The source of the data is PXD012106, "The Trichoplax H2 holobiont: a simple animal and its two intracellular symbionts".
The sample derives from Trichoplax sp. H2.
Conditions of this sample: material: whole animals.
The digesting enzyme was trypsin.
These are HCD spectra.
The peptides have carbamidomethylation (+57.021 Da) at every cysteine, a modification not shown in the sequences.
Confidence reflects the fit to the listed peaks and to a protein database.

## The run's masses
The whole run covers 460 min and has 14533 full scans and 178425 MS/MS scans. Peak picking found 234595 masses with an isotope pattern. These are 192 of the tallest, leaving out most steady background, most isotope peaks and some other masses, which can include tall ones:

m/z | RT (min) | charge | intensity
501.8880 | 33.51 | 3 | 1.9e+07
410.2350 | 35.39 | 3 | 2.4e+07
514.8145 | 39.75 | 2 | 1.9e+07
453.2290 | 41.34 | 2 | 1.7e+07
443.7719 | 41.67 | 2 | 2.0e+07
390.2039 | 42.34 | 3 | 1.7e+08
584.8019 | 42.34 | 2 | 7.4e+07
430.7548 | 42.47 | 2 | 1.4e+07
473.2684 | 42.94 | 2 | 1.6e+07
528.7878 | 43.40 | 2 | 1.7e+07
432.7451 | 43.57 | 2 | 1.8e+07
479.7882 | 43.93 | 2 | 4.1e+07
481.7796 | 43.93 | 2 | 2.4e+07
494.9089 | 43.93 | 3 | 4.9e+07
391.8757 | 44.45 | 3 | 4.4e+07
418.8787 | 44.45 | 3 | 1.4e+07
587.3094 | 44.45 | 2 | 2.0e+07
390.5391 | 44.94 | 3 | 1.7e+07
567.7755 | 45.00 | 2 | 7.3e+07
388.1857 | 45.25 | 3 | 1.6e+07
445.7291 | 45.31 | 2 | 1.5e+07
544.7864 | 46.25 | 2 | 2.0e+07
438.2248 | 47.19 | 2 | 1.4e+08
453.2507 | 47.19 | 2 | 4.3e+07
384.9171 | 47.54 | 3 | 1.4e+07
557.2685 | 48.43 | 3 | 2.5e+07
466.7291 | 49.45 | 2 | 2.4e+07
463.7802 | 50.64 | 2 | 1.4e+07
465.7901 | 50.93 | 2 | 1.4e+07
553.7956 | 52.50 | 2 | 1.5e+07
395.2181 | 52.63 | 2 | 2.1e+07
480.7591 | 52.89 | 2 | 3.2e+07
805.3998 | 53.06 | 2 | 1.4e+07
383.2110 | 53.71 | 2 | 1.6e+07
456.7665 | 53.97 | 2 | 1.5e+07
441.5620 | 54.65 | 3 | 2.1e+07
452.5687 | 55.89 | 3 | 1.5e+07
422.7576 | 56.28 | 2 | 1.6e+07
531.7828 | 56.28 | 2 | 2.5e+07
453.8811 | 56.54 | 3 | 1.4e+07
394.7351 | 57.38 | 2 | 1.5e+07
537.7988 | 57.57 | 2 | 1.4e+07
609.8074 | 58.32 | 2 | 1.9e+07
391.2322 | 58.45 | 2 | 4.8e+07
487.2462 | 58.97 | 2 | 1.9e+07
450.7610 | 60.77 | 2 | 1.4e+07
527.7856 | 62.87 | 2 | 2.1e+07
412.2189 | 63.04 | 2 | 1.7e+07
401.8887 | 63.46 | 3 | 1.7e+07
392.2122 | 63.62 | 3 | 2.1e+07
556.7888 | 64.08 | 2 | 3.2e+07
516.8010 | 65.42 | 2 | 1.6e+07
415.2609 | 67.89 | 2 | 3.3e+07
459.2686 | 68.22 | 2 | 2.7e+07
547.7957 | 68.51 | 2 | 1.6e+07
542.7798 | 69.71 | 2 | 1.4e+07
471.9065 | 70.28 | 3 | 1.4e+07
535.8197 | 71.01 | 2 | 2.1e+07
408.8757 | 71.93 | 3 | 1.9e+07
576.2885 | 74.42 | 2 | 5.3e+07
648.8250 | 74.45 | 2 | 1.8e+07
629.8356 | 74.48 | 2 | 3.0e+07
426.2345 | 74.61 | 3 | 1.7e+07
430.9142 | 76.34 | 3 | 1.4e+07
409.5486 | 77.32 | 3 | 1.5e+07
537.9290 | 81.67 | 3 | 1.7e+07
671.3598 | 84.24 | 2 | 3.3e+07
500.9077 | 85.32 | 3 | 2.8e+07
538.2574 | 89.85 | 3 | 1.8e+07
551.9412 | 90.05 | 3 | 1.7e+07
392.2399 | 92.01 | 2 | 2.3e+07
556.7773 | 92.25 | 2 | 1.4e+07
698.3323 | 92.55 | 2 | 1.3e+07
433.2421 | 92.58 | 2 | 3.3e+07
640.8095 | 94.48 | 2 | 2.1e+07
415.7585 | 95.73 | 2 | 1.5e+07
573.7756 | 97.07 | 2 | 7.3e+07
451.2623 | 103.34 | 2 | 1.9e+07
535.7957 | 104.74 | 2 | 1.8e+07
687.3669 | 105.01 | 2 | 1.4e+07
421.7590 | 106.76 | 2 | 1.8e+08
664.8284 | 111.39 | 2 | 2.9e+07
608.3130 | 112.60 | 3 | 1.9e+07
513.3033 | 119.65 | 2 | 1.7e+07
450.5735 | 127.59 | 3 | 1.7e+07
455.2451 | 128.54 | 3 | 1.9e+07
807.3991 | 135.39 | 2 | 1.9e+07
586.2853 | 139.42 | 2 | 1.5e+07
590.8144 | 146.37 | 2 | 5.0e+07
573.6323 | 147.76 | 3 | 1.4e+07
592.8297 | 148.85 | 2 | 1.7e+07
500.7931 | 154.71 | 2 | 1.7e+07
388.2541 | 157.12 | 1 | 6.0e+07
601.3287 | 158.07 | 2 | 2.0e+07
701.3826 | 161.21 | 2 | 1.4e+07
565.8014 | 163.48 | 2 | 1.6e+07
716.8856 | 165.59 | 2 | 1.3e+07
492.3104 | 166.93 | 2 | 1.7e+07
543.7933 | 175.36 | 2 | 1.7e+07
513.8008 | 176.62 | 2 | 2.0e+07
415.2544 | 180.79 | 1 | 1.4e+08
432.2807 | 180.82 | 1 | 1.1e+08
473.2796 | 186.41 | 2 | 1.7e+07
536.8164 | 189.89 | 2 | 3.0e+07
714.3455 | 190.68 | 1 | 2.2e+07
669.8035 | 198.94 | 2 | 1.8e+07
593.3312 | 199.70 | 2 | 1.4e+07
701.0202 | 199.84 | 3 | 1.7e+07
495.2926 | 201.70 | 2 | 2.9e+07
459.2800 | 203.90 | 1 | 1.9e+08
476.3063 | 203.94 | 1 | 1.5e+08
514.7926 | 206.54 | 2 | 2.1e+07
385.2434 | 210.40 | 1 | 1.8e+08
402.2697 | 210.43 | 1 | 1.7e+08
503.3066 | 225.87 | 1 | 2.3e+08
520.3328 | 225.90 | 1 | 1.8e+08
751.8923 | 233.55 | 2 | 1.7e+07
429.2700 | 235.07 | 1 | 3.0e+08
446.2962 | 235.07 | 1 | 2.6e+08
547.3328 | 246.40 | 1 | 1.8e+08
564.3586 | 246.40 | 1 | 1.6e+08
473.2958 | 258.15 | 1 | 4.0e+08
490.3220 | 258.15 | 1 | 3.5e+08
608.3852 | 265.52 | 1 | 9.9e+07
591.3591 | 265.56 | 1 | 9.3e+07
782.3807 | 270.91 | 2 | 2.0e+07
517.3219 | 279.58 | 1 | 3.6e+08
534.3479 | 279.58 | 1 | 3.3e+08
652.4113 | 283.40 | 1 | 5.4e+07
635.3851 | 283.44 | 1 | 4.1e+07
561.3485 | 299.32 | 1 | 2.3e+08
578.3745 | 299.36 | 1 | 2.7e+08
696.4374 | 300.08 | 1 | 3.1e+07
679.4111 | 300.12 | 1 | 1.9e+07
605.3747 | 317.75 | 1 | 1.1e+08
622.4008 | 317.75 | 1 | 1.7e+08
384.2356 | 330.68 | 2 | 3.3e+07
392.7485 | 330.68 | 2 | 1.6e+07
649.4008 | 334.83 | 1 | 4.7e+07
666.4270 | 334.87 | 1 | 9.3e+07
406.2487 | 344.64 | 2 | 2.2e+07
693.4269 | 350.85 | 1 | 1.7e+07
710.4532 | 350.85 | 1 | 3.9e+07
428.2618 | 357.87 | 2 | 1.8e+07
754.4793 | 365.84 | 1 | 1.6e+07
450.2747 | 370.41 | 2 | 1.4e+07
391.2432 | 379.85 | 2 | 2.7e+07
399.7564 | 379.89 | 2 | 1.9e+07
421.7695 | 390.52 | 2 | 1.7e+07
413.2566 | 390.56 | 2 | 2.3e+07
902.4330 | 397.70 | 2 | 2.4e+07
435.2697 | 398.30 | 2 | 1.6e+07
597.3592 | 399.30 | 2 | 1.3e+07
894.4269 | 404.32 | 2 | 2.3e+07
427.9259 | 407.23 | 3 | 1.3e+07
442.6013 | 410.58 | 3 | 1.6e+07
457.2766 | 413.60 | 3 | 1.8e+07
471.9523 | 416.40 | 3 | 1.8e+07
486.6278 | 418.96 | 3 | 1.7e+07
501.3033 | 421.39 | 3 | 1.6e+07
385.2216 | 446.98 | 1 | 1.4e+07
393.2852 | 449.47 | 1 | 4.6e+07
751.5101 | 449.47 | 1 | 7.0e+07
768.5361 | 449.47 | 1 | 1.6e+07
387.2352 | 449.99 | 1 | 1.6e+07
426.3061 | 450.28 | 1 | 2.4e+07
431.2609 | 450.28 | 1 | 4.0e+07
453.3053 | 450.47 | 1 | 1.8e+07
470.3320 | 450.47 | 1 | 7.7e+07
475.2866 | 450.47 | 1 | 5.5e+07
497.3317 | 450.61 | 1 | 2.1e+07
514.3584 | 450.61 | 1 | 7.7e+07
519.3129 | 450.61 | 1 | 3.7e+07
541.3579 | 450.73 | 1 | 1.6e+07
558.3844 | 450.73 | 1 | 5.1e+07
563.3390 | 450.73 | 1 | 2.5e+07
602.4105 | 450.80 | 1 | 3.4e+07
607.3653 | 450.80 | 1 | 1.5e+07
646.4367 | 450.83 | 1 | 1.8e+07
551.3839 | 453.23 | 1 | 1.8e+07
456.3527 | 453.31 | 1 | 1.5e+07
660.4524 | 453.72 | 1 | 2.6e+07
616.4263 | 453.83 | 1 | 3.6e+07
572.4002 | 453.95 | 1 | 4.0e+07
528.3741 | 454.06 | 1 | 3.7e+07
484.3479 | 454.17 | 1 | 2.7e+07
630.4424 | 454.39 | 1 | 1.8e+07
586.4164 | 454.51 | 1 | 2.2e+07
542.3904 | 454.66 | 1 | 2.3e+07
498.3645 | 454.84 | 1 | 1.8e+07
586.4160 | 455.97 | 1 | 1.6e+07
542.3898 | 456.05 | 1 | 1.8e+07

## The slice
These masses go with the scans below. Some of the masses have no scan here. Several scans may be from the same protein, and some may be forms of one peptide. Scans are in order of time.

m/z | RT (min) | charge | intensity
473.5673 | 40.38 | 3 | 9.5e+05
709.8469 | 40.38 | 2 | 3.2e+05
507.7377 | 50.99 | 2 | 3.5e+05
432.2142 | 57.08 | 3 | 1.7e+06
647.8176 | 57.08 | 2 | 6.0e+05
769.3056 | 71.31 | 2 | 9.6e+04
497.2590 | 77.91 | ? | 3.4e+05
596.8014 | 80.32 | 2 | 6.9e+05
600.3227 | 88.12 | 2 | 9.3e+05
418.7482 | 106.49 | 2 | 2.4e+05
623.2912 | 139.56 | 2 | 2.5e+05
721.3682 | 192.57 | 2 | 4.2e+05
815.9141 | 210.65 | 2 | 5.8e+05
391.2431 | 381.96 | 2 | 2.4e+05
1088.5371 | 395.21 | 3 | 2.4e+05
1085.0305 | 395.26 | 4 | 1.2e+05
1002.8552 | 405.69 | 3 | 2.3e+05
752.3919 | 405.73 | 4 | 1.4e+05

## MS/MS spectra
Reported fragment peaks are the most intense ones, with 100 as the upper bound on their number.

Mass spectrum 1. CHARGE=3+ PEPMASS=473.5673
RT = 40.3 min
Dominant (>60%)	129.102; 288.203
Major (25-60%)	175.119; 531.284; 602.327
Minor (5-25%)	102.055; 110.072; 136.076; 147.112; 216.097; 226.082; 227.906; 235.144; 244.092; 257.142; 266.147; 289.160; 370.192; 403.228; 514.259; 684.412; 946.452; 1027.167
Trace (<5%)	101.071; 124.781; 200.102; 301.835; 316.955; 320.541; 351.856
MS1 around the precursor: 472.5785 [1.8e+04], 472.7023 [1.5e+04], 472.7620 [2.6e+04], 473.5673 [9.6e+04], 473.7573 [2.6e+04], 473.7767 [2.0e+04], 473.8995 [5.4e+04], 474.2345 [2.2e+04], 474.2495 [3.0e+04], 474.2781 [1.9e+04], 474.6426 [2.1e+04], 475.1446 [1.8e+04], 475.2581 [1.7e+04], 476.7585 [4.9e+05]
Shortlist:
1. NETKGESAAQDIR (confidence 0.99)
Protein: Retinol dehydrogenase 14 (TRIADDRAFT_28989, B3S538, Trichoplax adhaerens)
Assignments:
101.071 → immonium Q
102.055 → immonium E
175.119 → y1
200.102 → AQ internal
216.097 → a2
226.082 → b2-H2O
244.092 → b2
257.142 → y4-H2O²⁺
266.147 → y4²⁺
288.203 → y2
403.228 → y3
514.259 → y4-NH3
531.284 → y4
602.327 → y5
946.452 → y9

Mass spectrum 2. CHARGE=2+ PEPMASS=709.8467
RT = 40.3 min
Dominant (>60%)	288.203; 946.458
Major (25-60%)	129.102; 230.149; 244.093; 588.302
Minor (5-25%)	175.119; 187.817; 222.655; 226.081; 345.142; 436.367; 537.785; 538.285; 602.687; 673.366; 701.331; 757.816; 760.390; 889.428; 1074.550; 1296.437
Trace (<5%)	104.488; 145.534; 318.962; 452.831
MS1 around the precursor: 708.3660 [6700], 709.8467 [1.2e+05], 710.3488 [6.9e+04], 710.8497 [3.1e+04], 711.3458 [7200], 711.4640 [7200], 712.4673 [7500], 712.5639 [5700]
The same neutral mass as scan 1, at another charge and at about the same time. Recurring here: that scan's b2, y1, y2 and y9.
Shortlist:
1. NETKGESAAQDIR (confidence 0.99)
Protein: Retinol dehydrogenase 14 (TRIADDRAFT_28989, B3S538, Trichoplax adhaerens)
Assignments:
175.119 → y1
226.081 → b2-H2O
230.149 → TK internal
244.093 → b2
288.203 → y2
345.142 → b3
537.785 → y10²⁺
538.285 → y10²⁺ iso1
588.302 → y11²⁺
673.366 → y6
701.331 → p-NH3²⁺
760.390 → y7
889.428 → y8
946.458 → y9
1074.550 → y10

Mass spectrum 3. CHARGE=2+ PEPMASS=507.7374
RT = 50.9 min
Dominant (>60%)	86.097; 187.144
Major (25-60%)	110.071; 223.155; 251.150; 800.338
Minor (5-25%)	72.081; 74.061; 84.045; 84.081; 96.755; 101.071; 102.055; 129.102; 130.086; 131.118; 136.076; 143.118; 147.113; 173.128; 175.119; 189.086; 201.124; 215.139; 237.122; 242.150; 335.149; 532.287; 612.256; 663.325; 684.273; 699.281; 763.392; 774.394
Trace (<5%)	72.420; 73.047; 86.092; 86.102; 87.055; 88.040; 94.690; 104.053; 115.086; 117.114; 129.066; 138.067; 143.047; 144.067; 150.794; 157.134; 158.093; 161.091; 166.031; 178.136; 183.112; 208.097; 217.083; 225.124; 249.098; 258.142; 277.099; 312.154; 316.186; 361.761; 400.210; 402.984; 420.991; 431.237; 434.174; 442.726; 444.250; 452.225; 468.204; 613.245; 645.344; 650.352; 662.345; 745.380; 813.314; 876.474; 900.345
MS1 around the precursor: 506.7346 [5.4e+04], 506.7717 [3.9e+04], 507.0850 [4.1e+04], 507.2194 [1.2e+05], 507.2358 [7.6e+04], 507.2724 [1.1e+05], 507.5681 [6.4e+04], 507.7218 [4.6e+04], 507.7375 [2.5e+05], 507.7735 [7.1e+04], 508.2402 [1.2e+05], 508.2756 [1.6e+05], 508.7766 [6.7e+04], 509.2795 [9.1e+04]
Shortlist:
1. TLTSCYNR (confidence 0.99)
Protein: Macro domain-containing protein (TRIADDRAFT_27195, B3RZ54, Trichoplax adhaerens)
Assignments:
74.061 → a1
86.097 → immonium L/I
87.055 → immonium N
136.076 → immonium Y
158.093 → y1-NH3
161.091 → TS-CO internal
175.119 → y1
187.144 → a2
189.086 → TS internal
215.139 → b2
316.186 → b3
452.225 → y3
612.256 → y4
800.338 → y6

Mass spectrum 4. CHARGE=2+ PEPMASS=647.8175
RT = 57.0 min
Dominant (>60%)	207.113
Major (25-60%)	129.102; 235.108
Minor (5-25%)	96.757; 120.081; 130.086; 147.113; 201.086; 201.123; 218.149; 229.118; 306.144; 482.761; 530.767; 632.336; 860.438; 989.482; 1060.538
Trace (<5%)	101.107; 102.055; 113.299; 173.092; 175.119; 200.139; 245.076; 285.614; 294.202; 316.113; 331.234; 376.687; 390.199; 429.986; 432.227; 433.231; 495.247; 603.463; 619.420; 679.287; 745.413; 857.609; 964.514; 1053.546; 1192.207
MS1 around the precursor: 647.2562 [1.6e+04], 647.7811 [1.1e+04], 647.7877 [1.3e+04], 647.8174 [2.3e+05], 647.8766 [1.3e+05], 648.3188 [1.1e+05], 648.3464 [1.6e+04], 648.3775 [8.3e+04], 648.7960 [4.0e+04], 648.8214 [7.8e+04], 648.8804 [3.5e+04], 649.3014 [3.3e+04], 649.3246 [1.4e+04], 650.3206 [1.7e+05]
Shortlist:
1. SFAEDINKNEK (confidence 0.99)
Protein: Retinol dehydrogenase 14 (TRIADDRAFT_28989, B3S538, Trichoplax adhaerens)
Assignments:
101.107 → immonium K
102.055 → immonium E
120.081 → immonium F
129.102 → y1-H2O
130.086 → y1-NH3
147.113 → y1
173.092 → AE-CO internal
201.086 → AE internal
201.123 → DI-CO internal
207.113 → a2
229.118 → DI internal
235.108 → b2
245.076 → ED internal
306.144 → b3
316.113 → AED internal
390.199 → y3
495.247 → y8²⁺
530.767 → y9²⁺
632.336 → y5
745.413 → y6
860.438 → y7
989.482 → y8
1060.538 → y9

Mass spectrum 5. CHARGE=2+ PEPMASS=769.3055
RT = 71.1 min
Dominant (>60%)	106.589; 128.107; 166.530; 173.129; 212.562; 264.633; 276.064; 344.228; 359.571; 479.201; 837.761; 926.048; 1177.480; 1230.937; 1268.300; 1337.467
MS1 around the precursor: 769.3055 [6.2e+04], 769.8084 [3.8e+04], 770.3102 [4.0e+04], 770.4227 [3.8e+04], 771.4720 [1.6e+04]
Shortlist:
1. VTCDEYQYGSCR (confidence 0.90)
Protein: Prolyl 4-hydroxylase alpha subunit domain-containing protein (TRIADDRAFT_54048, B3RQY8, Trichoplax adhaerens)
Assignments:
173.129 → a2
479.201 → y4
1177.480 → y9
1337.467 → y10

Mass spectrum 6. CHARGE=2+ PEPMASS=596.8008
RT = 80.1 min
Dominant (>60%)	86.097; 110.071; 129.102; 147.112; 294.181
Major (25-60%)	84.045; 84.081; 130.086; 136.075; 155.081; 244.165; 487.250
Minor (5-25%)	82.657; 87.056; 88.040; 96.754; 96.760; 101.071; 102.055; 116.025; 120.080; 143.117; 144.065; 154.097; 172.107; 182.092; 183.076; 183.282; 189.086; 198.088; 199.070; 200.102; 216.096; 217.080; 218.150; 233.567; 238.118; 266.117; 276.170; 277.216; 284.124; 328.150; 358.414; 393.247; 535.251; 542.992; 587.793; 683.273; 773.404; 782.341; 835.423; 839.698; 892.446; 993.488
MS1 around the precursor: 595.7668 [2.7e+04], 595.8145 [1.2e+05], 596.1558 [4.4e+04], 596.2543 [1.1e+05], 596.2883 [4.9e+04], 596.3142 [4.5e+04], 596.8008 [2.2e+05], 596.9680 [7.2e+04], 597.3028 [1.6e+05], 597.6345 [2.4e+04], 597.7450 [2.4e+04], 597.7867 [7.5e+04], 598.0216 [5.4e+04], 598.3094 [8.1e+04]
Shortlist:
1. QATGNDNVVFK (confidence 0.99)
Protein: Retinol dehydrogenase 14 (TRIADDRAFT_28989, B3S538, Trichoplax adhaerens)
Assignments:
84.045 → immonium Q-NH3
84.081 → immonium K-NH3
87.056 → immonium N
88.040 → immonium D
101.071 → a1
120.080 → immonium F
129.102 → y1-H2O
130.086 → y1-NH3
147.112 → y1
172.107 → a2
182.092 → b2-H2O
183.076 → b2-NH3
200.102 → b2
276.170 → y2-H2O
284.124 → b3-NH3
294.181 → y2
393.247 → y3
587.793 → p-H2O²⁺
683.273 → b7-H2O
782.341 → b8-H2O
835.423 → y7
892.446 → y8
993.488 → y9

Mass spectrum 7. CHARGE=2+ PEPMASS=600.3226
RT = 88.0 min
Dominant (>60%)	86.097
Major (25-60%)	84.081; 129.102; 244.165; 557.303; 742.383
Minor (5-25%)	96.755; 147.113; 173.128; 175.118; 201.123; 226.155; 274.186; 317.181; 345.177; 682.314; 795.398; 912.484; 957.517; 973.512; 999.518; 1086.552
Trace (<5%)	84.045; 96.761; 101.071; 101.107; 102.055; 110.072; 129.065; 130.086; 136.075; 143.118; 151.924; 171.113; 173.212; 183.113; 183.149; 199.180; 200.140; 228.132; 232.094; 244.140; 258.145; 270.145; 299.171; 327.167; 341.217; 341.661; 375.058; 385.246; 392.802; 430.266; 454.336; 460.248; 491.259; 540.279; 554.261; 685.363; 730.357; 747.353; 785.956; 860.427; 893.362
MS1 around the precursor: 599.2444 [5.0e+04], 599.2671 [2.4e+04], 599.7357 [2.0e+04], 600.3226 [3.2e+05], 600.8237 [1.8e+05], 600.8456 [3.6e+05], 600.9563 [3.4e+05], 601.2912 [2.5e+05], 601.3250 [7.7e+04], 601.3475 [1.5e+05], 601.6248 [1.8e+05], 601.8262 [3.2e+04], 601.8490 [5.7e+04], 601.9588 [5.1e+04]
Shortlist:
1. ISSGIGQPGEVR (confidence 0.99)
Protein: Transporter (TRIADDRAFT_50950, B3S9D8, Trichoplax adhaerens)
Assignments:
84.045 → immonium E-H2O
86.097 → immonium L/I
101.071 → immonium Q
102.055 → immonium E
143.118 → GI-CO internal
171.113 → GI internal
173.128 → a2
175.118 → y1
183.113 → b2-H2O
201.123 → b2
228.132 → GIG internal
232.094 → SSG internal
258.145 → SGI internal
270.145 → b3-H2O
274.186 → y2
299.171 → IGQ internal
317.181 → a4
327.167 → b4-H2O
345.177 → b4
460.248 → y4
491.259 → y10-H2O²⁺
540.279 → y5-NH3
557.303 → y5
685.363 → y6
742.383 → y7
912.484 → y9
999.518 → y10
1086.552 → y11
Probably mixed in: KVLISDSVDPK, 2+, precursor 600.85. Ions: y1 147.113, y2 244.165, b4 454.336, y7 747.353, b9 957.517, y9 973.512

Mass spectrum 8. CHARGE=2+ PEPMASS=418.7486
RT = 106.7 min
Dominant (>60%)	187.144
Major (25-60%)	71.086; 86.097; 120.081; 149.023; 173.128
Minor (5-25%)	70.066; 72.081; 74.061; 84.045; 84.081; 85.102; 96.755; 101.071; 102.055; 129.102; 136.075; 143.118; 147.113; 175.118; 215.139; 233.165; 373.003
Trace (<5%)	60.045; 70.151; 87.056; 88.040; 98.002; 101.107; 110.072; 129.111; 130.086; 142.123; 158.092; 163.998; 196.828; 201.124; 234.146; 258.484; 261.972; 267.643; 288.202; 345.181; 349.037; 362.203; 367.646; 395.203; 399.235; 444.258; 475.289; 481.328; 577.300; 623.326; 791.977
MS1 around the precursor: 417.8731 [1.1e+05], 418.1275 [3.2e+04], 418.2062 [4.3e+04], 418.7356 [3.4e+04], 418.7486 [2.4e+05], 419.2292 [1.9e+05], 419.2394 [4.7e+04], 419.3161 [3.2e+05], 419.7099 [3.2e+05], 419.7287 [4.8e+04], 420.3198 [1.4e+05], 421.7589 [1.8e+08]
Shortlist:
1. TIFLQSK (confidence 0.98)
Protein: Uncharacterized protein (TRIADDRAFT_20628, B3RPX3, Trichoplax adhaerens)
Assignments:
60.045 → immonium S
74.061 → a1
84.045 → immonium Q-NH3
84.081 → immonium K-NH3
86.097 → immonium L/I
101.071 → immonium Q
101.107 → immonium K
120.081 → immonium F
129.102 → y1-H2O
130.086 → y1-NH3
147.113 → y1
187.144 → a2
215.139 → b2
234.146 → y2
345.181 → y3-NH3
362.203 → b3
475.289 → b4

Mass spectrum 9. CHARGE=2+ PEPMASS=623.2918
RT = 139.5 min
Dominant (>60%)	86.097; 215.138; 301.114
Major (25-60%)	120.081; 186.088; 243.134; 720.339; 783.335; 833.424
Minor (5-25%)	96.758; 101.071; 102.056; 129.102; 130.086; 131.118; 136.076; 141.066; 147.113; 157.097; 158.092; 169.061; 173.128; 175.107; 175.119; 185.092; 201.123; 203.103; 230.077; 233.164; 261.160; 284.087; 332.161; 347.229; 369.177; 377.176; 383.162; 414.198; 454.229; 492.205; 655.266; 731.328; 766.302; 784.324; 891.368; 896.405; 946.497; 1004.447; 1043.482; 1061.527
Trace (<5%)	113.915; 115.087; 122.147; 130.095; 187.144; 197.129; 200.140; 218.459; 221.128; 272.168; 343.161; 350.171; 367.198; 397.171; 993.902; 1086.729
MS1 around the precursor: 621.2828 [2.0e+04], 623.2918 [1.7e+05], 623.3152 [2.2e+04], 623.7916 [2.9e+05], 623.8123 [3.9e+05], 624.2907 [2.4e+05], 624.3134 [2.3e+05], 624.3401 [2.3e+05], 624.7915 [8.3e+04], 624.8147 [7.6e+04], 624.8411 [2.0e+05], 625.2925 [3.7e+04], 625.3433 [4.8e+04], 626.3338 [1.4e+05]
Shortlist:
1. TTFLQYDSDR (confidence 0.99)
Protein: EF-hand domain-containing protein (TRIADDRAFT_22435, B3RQS3, Trichoplax adhaerens)
Assignments:
86.097 → immonium L/I
101.071 → immonium Q
120.081 → immonium F
136.076 → immonium Y
158.092 → y1-NH3
175.107 → a2
175.119 → y1
185.092 → b2-H2O
203.103 → b2
332.161 → b3-H2O
350.171 → b3
377.176 → y3
383.162 → y6-H2O²⁺
492.205 → y4
655.266 → y5
766.302 → y6-NH3
783.335 → y6
896.405 → y7
1043.482 → y8
Probably mixed in: ANDLIDEESIK, 2+, precursor 623.81. Ions: y1 147.113, b2 186.088, b3 301.114, y3 347.229, b4 414.198, y6 720.339, y7 833.424

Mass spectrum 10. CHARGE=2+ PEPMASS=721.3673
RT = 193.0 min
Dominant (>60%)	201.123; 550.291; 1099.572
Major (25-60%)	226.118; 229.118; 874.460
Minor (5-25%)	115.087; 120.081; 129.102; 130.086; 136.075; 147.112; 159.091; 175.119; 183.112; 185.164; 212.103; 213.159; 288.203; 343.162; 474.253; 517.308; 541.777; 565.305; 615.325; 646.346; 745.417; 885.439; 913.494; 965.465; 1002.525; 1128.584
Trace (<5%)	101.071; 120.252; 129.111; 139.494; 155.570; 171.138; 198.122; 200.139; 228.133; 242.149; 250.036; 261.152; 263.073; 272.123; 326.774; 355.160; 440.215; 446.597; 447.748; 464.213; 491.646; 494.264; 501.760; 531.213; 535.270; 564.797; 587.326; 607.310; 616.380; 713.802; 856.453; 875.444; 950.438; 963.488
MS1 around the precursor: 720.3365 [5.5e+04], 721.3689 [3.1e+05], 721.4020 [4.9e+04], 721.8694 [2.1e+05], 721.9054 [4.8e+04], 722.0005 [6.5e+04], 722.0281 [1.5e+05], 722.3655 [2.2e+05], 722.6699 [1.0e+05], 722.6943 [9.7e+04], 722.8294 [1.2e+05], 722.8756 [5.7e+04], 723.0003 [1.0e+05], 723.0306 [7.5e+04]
Shortlist:
1. DINPQEVEQTIR (confidence 0.99)
Protein: Uncharacterized protein (TRIADDRAFT_20628, B3RPX3, Trichoplax adhaerens)
Assignments:
101.071 → immonium Q
175.119 → y1
198.122 → PQ-CO internal
200.139 → IN-CO internal
201.123 → a2
212.103 → NP internal
226.118 → PQ internal
228.133 → IN internal
229.118 → b2
288.203 → y2
343.162 → b3
355.160 → PQE internal
440.215 → b4
501.760 → y8²⁺
517.308 → y4
541.777 → y9-NH3²⁺
550.291 → y9²⁺
607.310 → y10²⁺
646.346 → y5
745.417 → y6
856.453 → y7-H2O
874.460 → y7
1002.525 → y8
1099.572 → y9

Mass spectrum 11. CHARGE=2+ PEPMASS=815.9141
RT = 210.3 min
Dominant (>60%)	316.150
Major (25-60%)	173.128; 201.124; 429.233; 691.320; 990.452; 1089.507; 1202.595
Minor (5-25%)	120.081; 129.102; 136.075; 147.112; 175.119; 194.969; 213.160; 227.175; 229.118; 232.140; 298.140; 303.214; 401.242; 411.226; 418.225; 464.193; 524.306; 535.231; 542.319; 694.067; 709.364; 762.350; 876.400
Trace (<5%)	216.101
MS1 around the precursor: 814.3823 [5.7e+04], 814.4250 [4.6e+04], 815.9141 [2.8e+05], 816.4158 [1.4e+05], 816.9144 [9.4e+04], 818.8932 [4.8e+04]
Shortlist:
1. SLDILVNNAGVACER (confidence 0.99)
Protein: Retinol dehydrogenase 14 (TRIADDRAFT_28989, B3S538, Trichoplax adhaerens)
Assignments:
173.128 → a2
175.119 → y1
201.124 → b2
213.160 → LV internal
227.175 → IL internal
229.118 → LD internal
298.140 → b3-H2O
316.150 → b3
401.242 → a4
411.226 → b4-H2O
429.233 → b4
464.193 → y3
524.306 → b5-H2O
535.231 → y4
542.319 → b5
691.320 → y6
762.350 → y7
876.400 → y8
990.452 → y9
1089.507 → y10
1202.595 → y11

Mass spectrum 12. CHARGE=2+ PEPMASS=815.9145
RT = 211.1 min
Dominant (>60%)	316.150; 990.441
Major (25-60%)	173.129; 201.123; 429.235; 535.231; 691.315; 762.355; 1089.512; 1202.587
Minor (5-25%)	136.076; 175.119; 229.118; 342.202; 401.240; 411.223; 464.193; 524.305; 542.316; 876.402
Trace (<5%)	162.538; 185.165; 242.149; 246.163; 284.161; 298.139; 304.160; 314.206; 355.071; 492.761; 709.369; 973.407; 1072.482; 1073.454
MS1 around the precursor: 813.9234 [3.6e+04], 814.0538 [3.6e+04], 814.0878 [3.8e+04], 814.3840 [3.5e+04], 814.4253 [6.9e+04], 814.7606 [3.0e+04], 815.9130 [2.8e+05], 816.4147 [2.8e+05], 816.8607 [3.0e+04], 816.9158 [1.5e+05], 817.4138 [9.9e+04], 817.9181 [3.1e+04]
Same precursor as scan 11. The peaks in common include that scan's y3, y4, y6, y7, y8, y9, y10 and y11.
Shortlist:
1. SLDILVNNAGVACER (confidence 0.99)
Protein: Retinol dehydrogenase 14 (TRIADDRAFT_28989, B3S538, Trichoplax adhaerens)
Assignments:
173.129 → a2
175.119 → y1
201.123 → b2
229.118 → LD internal
298.139 → b3-H2O
304.160 → y2
316.150 → b3
342.202 → LDI internal
401.240 → a4
411.223 → b4-H2O
429.235 → b4
464.193 → y3
524.305 → b5-H2O
535.231 → y4
542.316 → b5
691.315 → y6
762.355 → y7
876.402 → y8
973.407 → y9-NH3
990.441 → y9
1072.482 → y10-NH3
1089.512 → y10
1202.587 → y11

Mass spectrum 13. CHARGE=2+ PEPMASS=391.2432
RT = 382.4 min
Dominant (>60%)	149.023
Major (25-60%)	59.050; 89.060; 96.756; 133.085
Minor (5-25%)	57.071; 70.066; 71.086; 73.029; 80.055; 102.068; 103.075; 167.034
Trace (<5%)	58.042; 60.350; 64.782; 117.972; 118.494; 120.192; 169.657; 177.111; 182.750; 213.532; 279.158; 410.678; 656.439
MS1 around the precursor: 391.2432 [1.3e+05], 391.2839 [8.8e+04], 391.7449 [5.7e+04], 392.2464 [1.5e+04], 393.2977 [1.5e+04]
Shortlist: none found

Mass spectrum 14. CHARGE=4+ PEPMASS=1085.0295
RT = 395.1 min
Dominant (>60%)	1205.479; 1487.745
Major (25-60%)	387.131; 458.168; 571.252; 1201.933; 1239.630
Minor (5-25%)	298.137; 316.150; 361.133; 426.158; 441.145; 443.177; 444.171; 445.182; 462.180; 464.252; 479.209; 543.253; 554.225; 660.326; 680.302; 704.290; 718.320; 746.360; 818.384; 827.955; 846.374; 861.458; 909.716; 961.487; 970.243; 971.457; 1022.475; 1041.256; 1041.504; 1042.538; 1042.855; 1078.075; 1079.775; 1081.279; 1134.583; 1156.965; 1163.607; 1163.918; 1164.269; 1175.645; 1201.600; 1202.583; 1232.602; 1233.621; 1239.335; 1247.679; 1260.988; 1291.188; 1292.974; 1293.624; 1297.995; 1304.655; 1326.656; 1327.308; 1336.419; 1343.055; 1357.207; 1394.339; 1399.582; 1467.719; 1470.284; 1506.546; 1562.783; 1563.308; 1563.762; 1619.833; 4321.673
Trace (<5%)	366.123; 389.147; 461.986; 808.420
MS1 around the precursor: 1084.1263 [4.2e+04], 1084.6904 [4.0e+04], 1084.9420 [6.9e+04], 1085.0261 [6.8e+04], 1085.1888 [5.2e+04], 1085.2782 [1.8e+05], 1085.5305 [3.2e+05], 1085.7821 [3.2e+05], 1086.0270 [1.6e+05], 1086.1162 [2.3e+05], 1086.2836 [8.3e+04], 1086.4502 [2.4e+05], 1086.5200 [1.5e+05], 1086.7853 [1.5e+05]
Shortlist:
1. ASSDTCLDSYIWDIESPNKPDLTLKPASPLVCLEYNPK (confidence 0.90)
Protein: Uncharacterized protein (TRIADDRAFT_20628, B3RPX3, Trichoplax adhaerens)
Assignments:
361.133 → b4
444.171 → b5-H2O
462.180 → b5
660.326 → y11²⁺
746.360 → y6-NH3
808.420 → y14²⁺
1022.475 → y8
1078.075 → y19²⁺
1201.600 → y31³⁺
1201.933 → y31³⁺ iso1
1247.679 → y22²⁺
1291.188 → y23²⁺
1327.308 → b35³⁺
1399.582 → b12
1487.745 → y13
1562.783 → y27²⁺

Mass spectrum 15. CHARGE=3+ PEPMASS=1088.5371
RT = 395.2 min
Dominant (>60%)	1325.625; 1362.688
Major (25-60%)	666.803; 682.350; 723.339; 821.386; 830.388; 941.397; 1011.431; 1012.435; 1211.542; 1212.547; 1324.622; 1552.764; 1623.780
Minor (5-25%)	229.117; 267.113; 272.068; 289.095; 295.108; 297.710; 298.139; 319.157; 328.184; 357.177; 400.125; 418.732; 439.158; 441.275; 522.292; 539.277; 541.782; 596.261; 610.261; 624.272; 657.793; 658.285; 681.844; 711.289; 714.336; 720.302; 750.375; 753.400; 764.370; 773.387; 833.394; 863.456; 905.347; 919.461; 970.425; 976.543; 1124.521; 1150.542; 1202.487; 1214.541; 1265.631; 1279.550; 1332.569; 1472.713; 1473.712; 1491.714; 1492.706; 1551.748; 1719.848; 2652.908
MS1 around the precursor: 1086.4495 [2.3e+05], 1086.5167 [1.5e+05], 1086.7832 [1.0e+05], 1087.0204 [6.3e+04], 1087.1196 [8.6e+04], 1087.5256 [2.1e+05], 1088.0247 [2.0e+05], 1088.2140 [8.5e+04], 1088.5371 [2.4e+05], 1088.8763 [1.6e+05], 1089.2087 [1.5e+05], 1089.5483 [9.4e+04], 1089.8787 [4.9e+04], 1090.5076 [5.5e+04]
Shortlist:
1. QCQFSDRPAELLVDIQPDSSLLNNFVEK as its M+1 isotope (confidence 0.50)
2. QCQFSDRPAELLVDIQ[Deamidated]PDSSLLNNFVEK (confidence 0.40)
Deamidation and a 13C precursor both add about 1 Da.
Protein: Uncharacterized protein (TRIADDRAFT_20628, B3RPX3, Trichoplax adhaerens)
Assignments (top candidate):
272.068 → b2-NH3
289.095 → b2
298.139 → PAE internal
328.184 → LVD internal
357.177 → DIQ internal
400.125 → b3-NH3
522.292 → y4
610.261 → b10²⁺
657.793 → b11-H2O²⁺
658.285 → b11-NH3²⁺
666.803 → b11²⁺
681.844 → y12²⁺
682.350 → y12²⁺ iso1
714.336 → b12-H2O²⁺
723.339 → b12²⁺
750.375 → y6
764.370 → b13-NH3²⁺
821.386 → b14-H2O²⁺
830.388 → b14²⁺
863.456 → y7
905.347 → b7-NH3
976.543 → y8
1202.487 → b10-NH3
1265.631 → y11
1362.688 → y12
1472.713 → y13-H2O
1473.712 → y13-NH3

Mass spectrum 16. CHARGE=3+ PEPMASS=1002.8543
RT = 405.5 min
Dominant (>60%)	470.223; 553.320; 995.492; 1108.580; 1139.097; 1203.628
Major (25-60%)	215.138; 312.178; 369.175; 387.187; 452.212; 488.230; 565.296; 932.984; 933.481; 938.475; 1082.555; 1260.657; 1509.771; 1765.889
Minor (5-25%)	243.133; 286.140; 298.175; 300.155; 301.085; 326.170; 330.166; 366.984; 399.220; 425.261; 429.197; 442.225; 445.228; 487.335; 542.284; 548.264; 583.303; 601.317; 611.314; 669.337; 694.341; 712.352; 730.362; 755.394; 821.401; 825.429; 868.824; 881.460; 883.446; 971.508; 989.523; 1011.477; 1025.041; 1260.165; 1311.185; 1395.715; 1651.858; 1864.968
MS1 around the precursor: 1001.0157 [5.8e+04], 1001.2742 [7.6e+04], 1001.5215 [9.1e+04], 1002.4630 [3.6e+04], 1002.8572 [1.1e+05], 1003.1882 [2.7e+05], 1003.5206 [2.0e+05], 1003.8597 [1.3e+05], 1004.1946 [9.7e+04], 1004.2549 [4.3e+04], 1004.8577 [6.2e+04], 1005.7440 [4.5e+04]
Shortlist:
1. GDITTLEIDAIVNAANSSLLGGGGVDGAIHR (confidence 0.99)
Protein: Macro domain-containing protein (TRIADDRAFT_27195, B3RZ54, Trichoplax adhaerens)
Assignments:
215.138 → IT internal
243.133 → LE internal
286.140 → b3
300.155 → IDA internal
312.178 → y2
330.166 → DIT internal
369.175 → b4-H2O
387.187 → b4
399.220 → DAIV internal
425.261 → y3
429.197 → EIDA internal
445.228 → TTLE internal
470.223 → b5-H2O
488.230 → b5
553.320 → y5
583.303 → b6-H2O
601.317 → b6
712.352 → b7-H2O
730.362 → b7
755.394 → y16²⁺
825.429 → b8-H2O
881.460 → y9
883.446 → y19²⁺
932.984 → y20²⁺
933.481 → y20²⁺ iso1
938.475 → y10
989.523 → y21²⁺
995.492 → y11
1025.041 → y22²⁺
1082.555 → y23²⁺
1108.580 → y12
1139.097 → y24²⁺
1203.628 → y25²⁺
1260.165 → y26²⁺
1260.657 → y26²⁺ iso1
1395.715 → y15
1509.771 → y16
1651.858 → y18
1765.889 → y19
1864.968 → y20

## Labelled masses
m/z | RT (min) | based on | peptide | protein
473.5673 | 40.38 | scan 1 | NETKGESAAQDIR | Retinol dehydrogenase 14 (B3S538)
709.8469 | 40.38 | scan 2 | NETKGESAAQDIR | Retinol dehydrogenase 14 (B3S538)
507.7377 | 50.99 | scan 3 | TLTSCYNR | Macro domain-containing protein (B3RZ54)
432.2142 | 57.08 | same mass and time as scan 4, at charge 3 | SFAEDINKNEK | Retinol dehydrogenase 14 (B3S538)
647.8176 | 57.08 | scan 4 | SFAEDINKNEK | Retinol dehydrogenase 14 (B3S538)
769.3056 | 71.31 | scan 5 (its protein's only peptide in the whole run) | VTCDEYQYGSCR | Prolyl 4-hydroxylase alpha subunit domain-containing protein (B3RQY8) (rests on one peptide)
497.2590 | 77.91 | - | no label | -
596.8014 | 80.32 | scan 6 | QATGNDNVVFK | Retinol dehydrogenase 14 (B3S538)
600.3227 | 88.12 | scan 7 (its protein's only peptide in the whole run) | ISSGIGQPGEVR | Transporter (B3S9D8) (rests on one peptide)
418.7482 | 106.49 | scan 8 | TIFLQSK | Uncharacterized protein (B3RPX3)
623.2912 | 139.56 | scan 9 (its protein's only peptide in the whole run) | TTFLQYDSDR | EF-hand domain-containing protein (B3RQS3) (rests on one peptide)
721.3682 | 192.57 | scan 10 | DINPQEVEQTIR | Uncharacterized protein (B3RPX3)
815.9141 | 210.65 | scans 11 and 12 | SLDILVNNAGVACER | Retinol dehydrogenase 14 (B3S538)
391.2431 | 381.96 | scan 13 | no label | -
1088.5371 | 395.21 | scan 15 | QCQFSDRPAELLVDIQPDSSLLNNFVEK as its M+1 isotope (uncertain) | Uncharacterized protein (B3RPX3)
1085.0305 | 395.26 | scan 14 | ASSDTCLDSYIWDIESPNKPDLTLKPASPLVCLEYNPK | Uncharacterized protein (B3RPX3)
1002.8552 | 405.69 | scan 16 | GDITTLEIDAIVNAANSSLLGGGGVDGAIHR | Macro domain-containing protein (B3RZ54)
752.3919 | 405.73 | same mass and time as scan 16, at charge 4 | GDITTLEIDAIVNAANSSLLGGGGVDGAIHR | Macro domain-containing protein (B3RZ54)

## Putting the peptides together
- Scans 1, 2, 4, 6, 11 and 12: 4 peptides of Retinol dehydrogenase 14 (TRIADDRAFT_28989, B3S538, Trichoplax adhaerens). These scans cover residues 57-80 and 92-117 of its 306 residues.
- Scans 3 and 16: 2 peptides of Macro domain-containing protein (TRIADDRAFT_27195, B3RZ54, Trichoplax adhaerens). These scans cover residues 7-37 and 84-91 of its 179 residues.
- Scans 8, 10, 14 and 15: 4 peptides of Uncharacterized protein (TRIADDRAFT_20628, B3RPX3, Trichoplax adhaerens). These scans cover residues 17-44, 84-95, 189-226 and 268-274 of its 610 residues.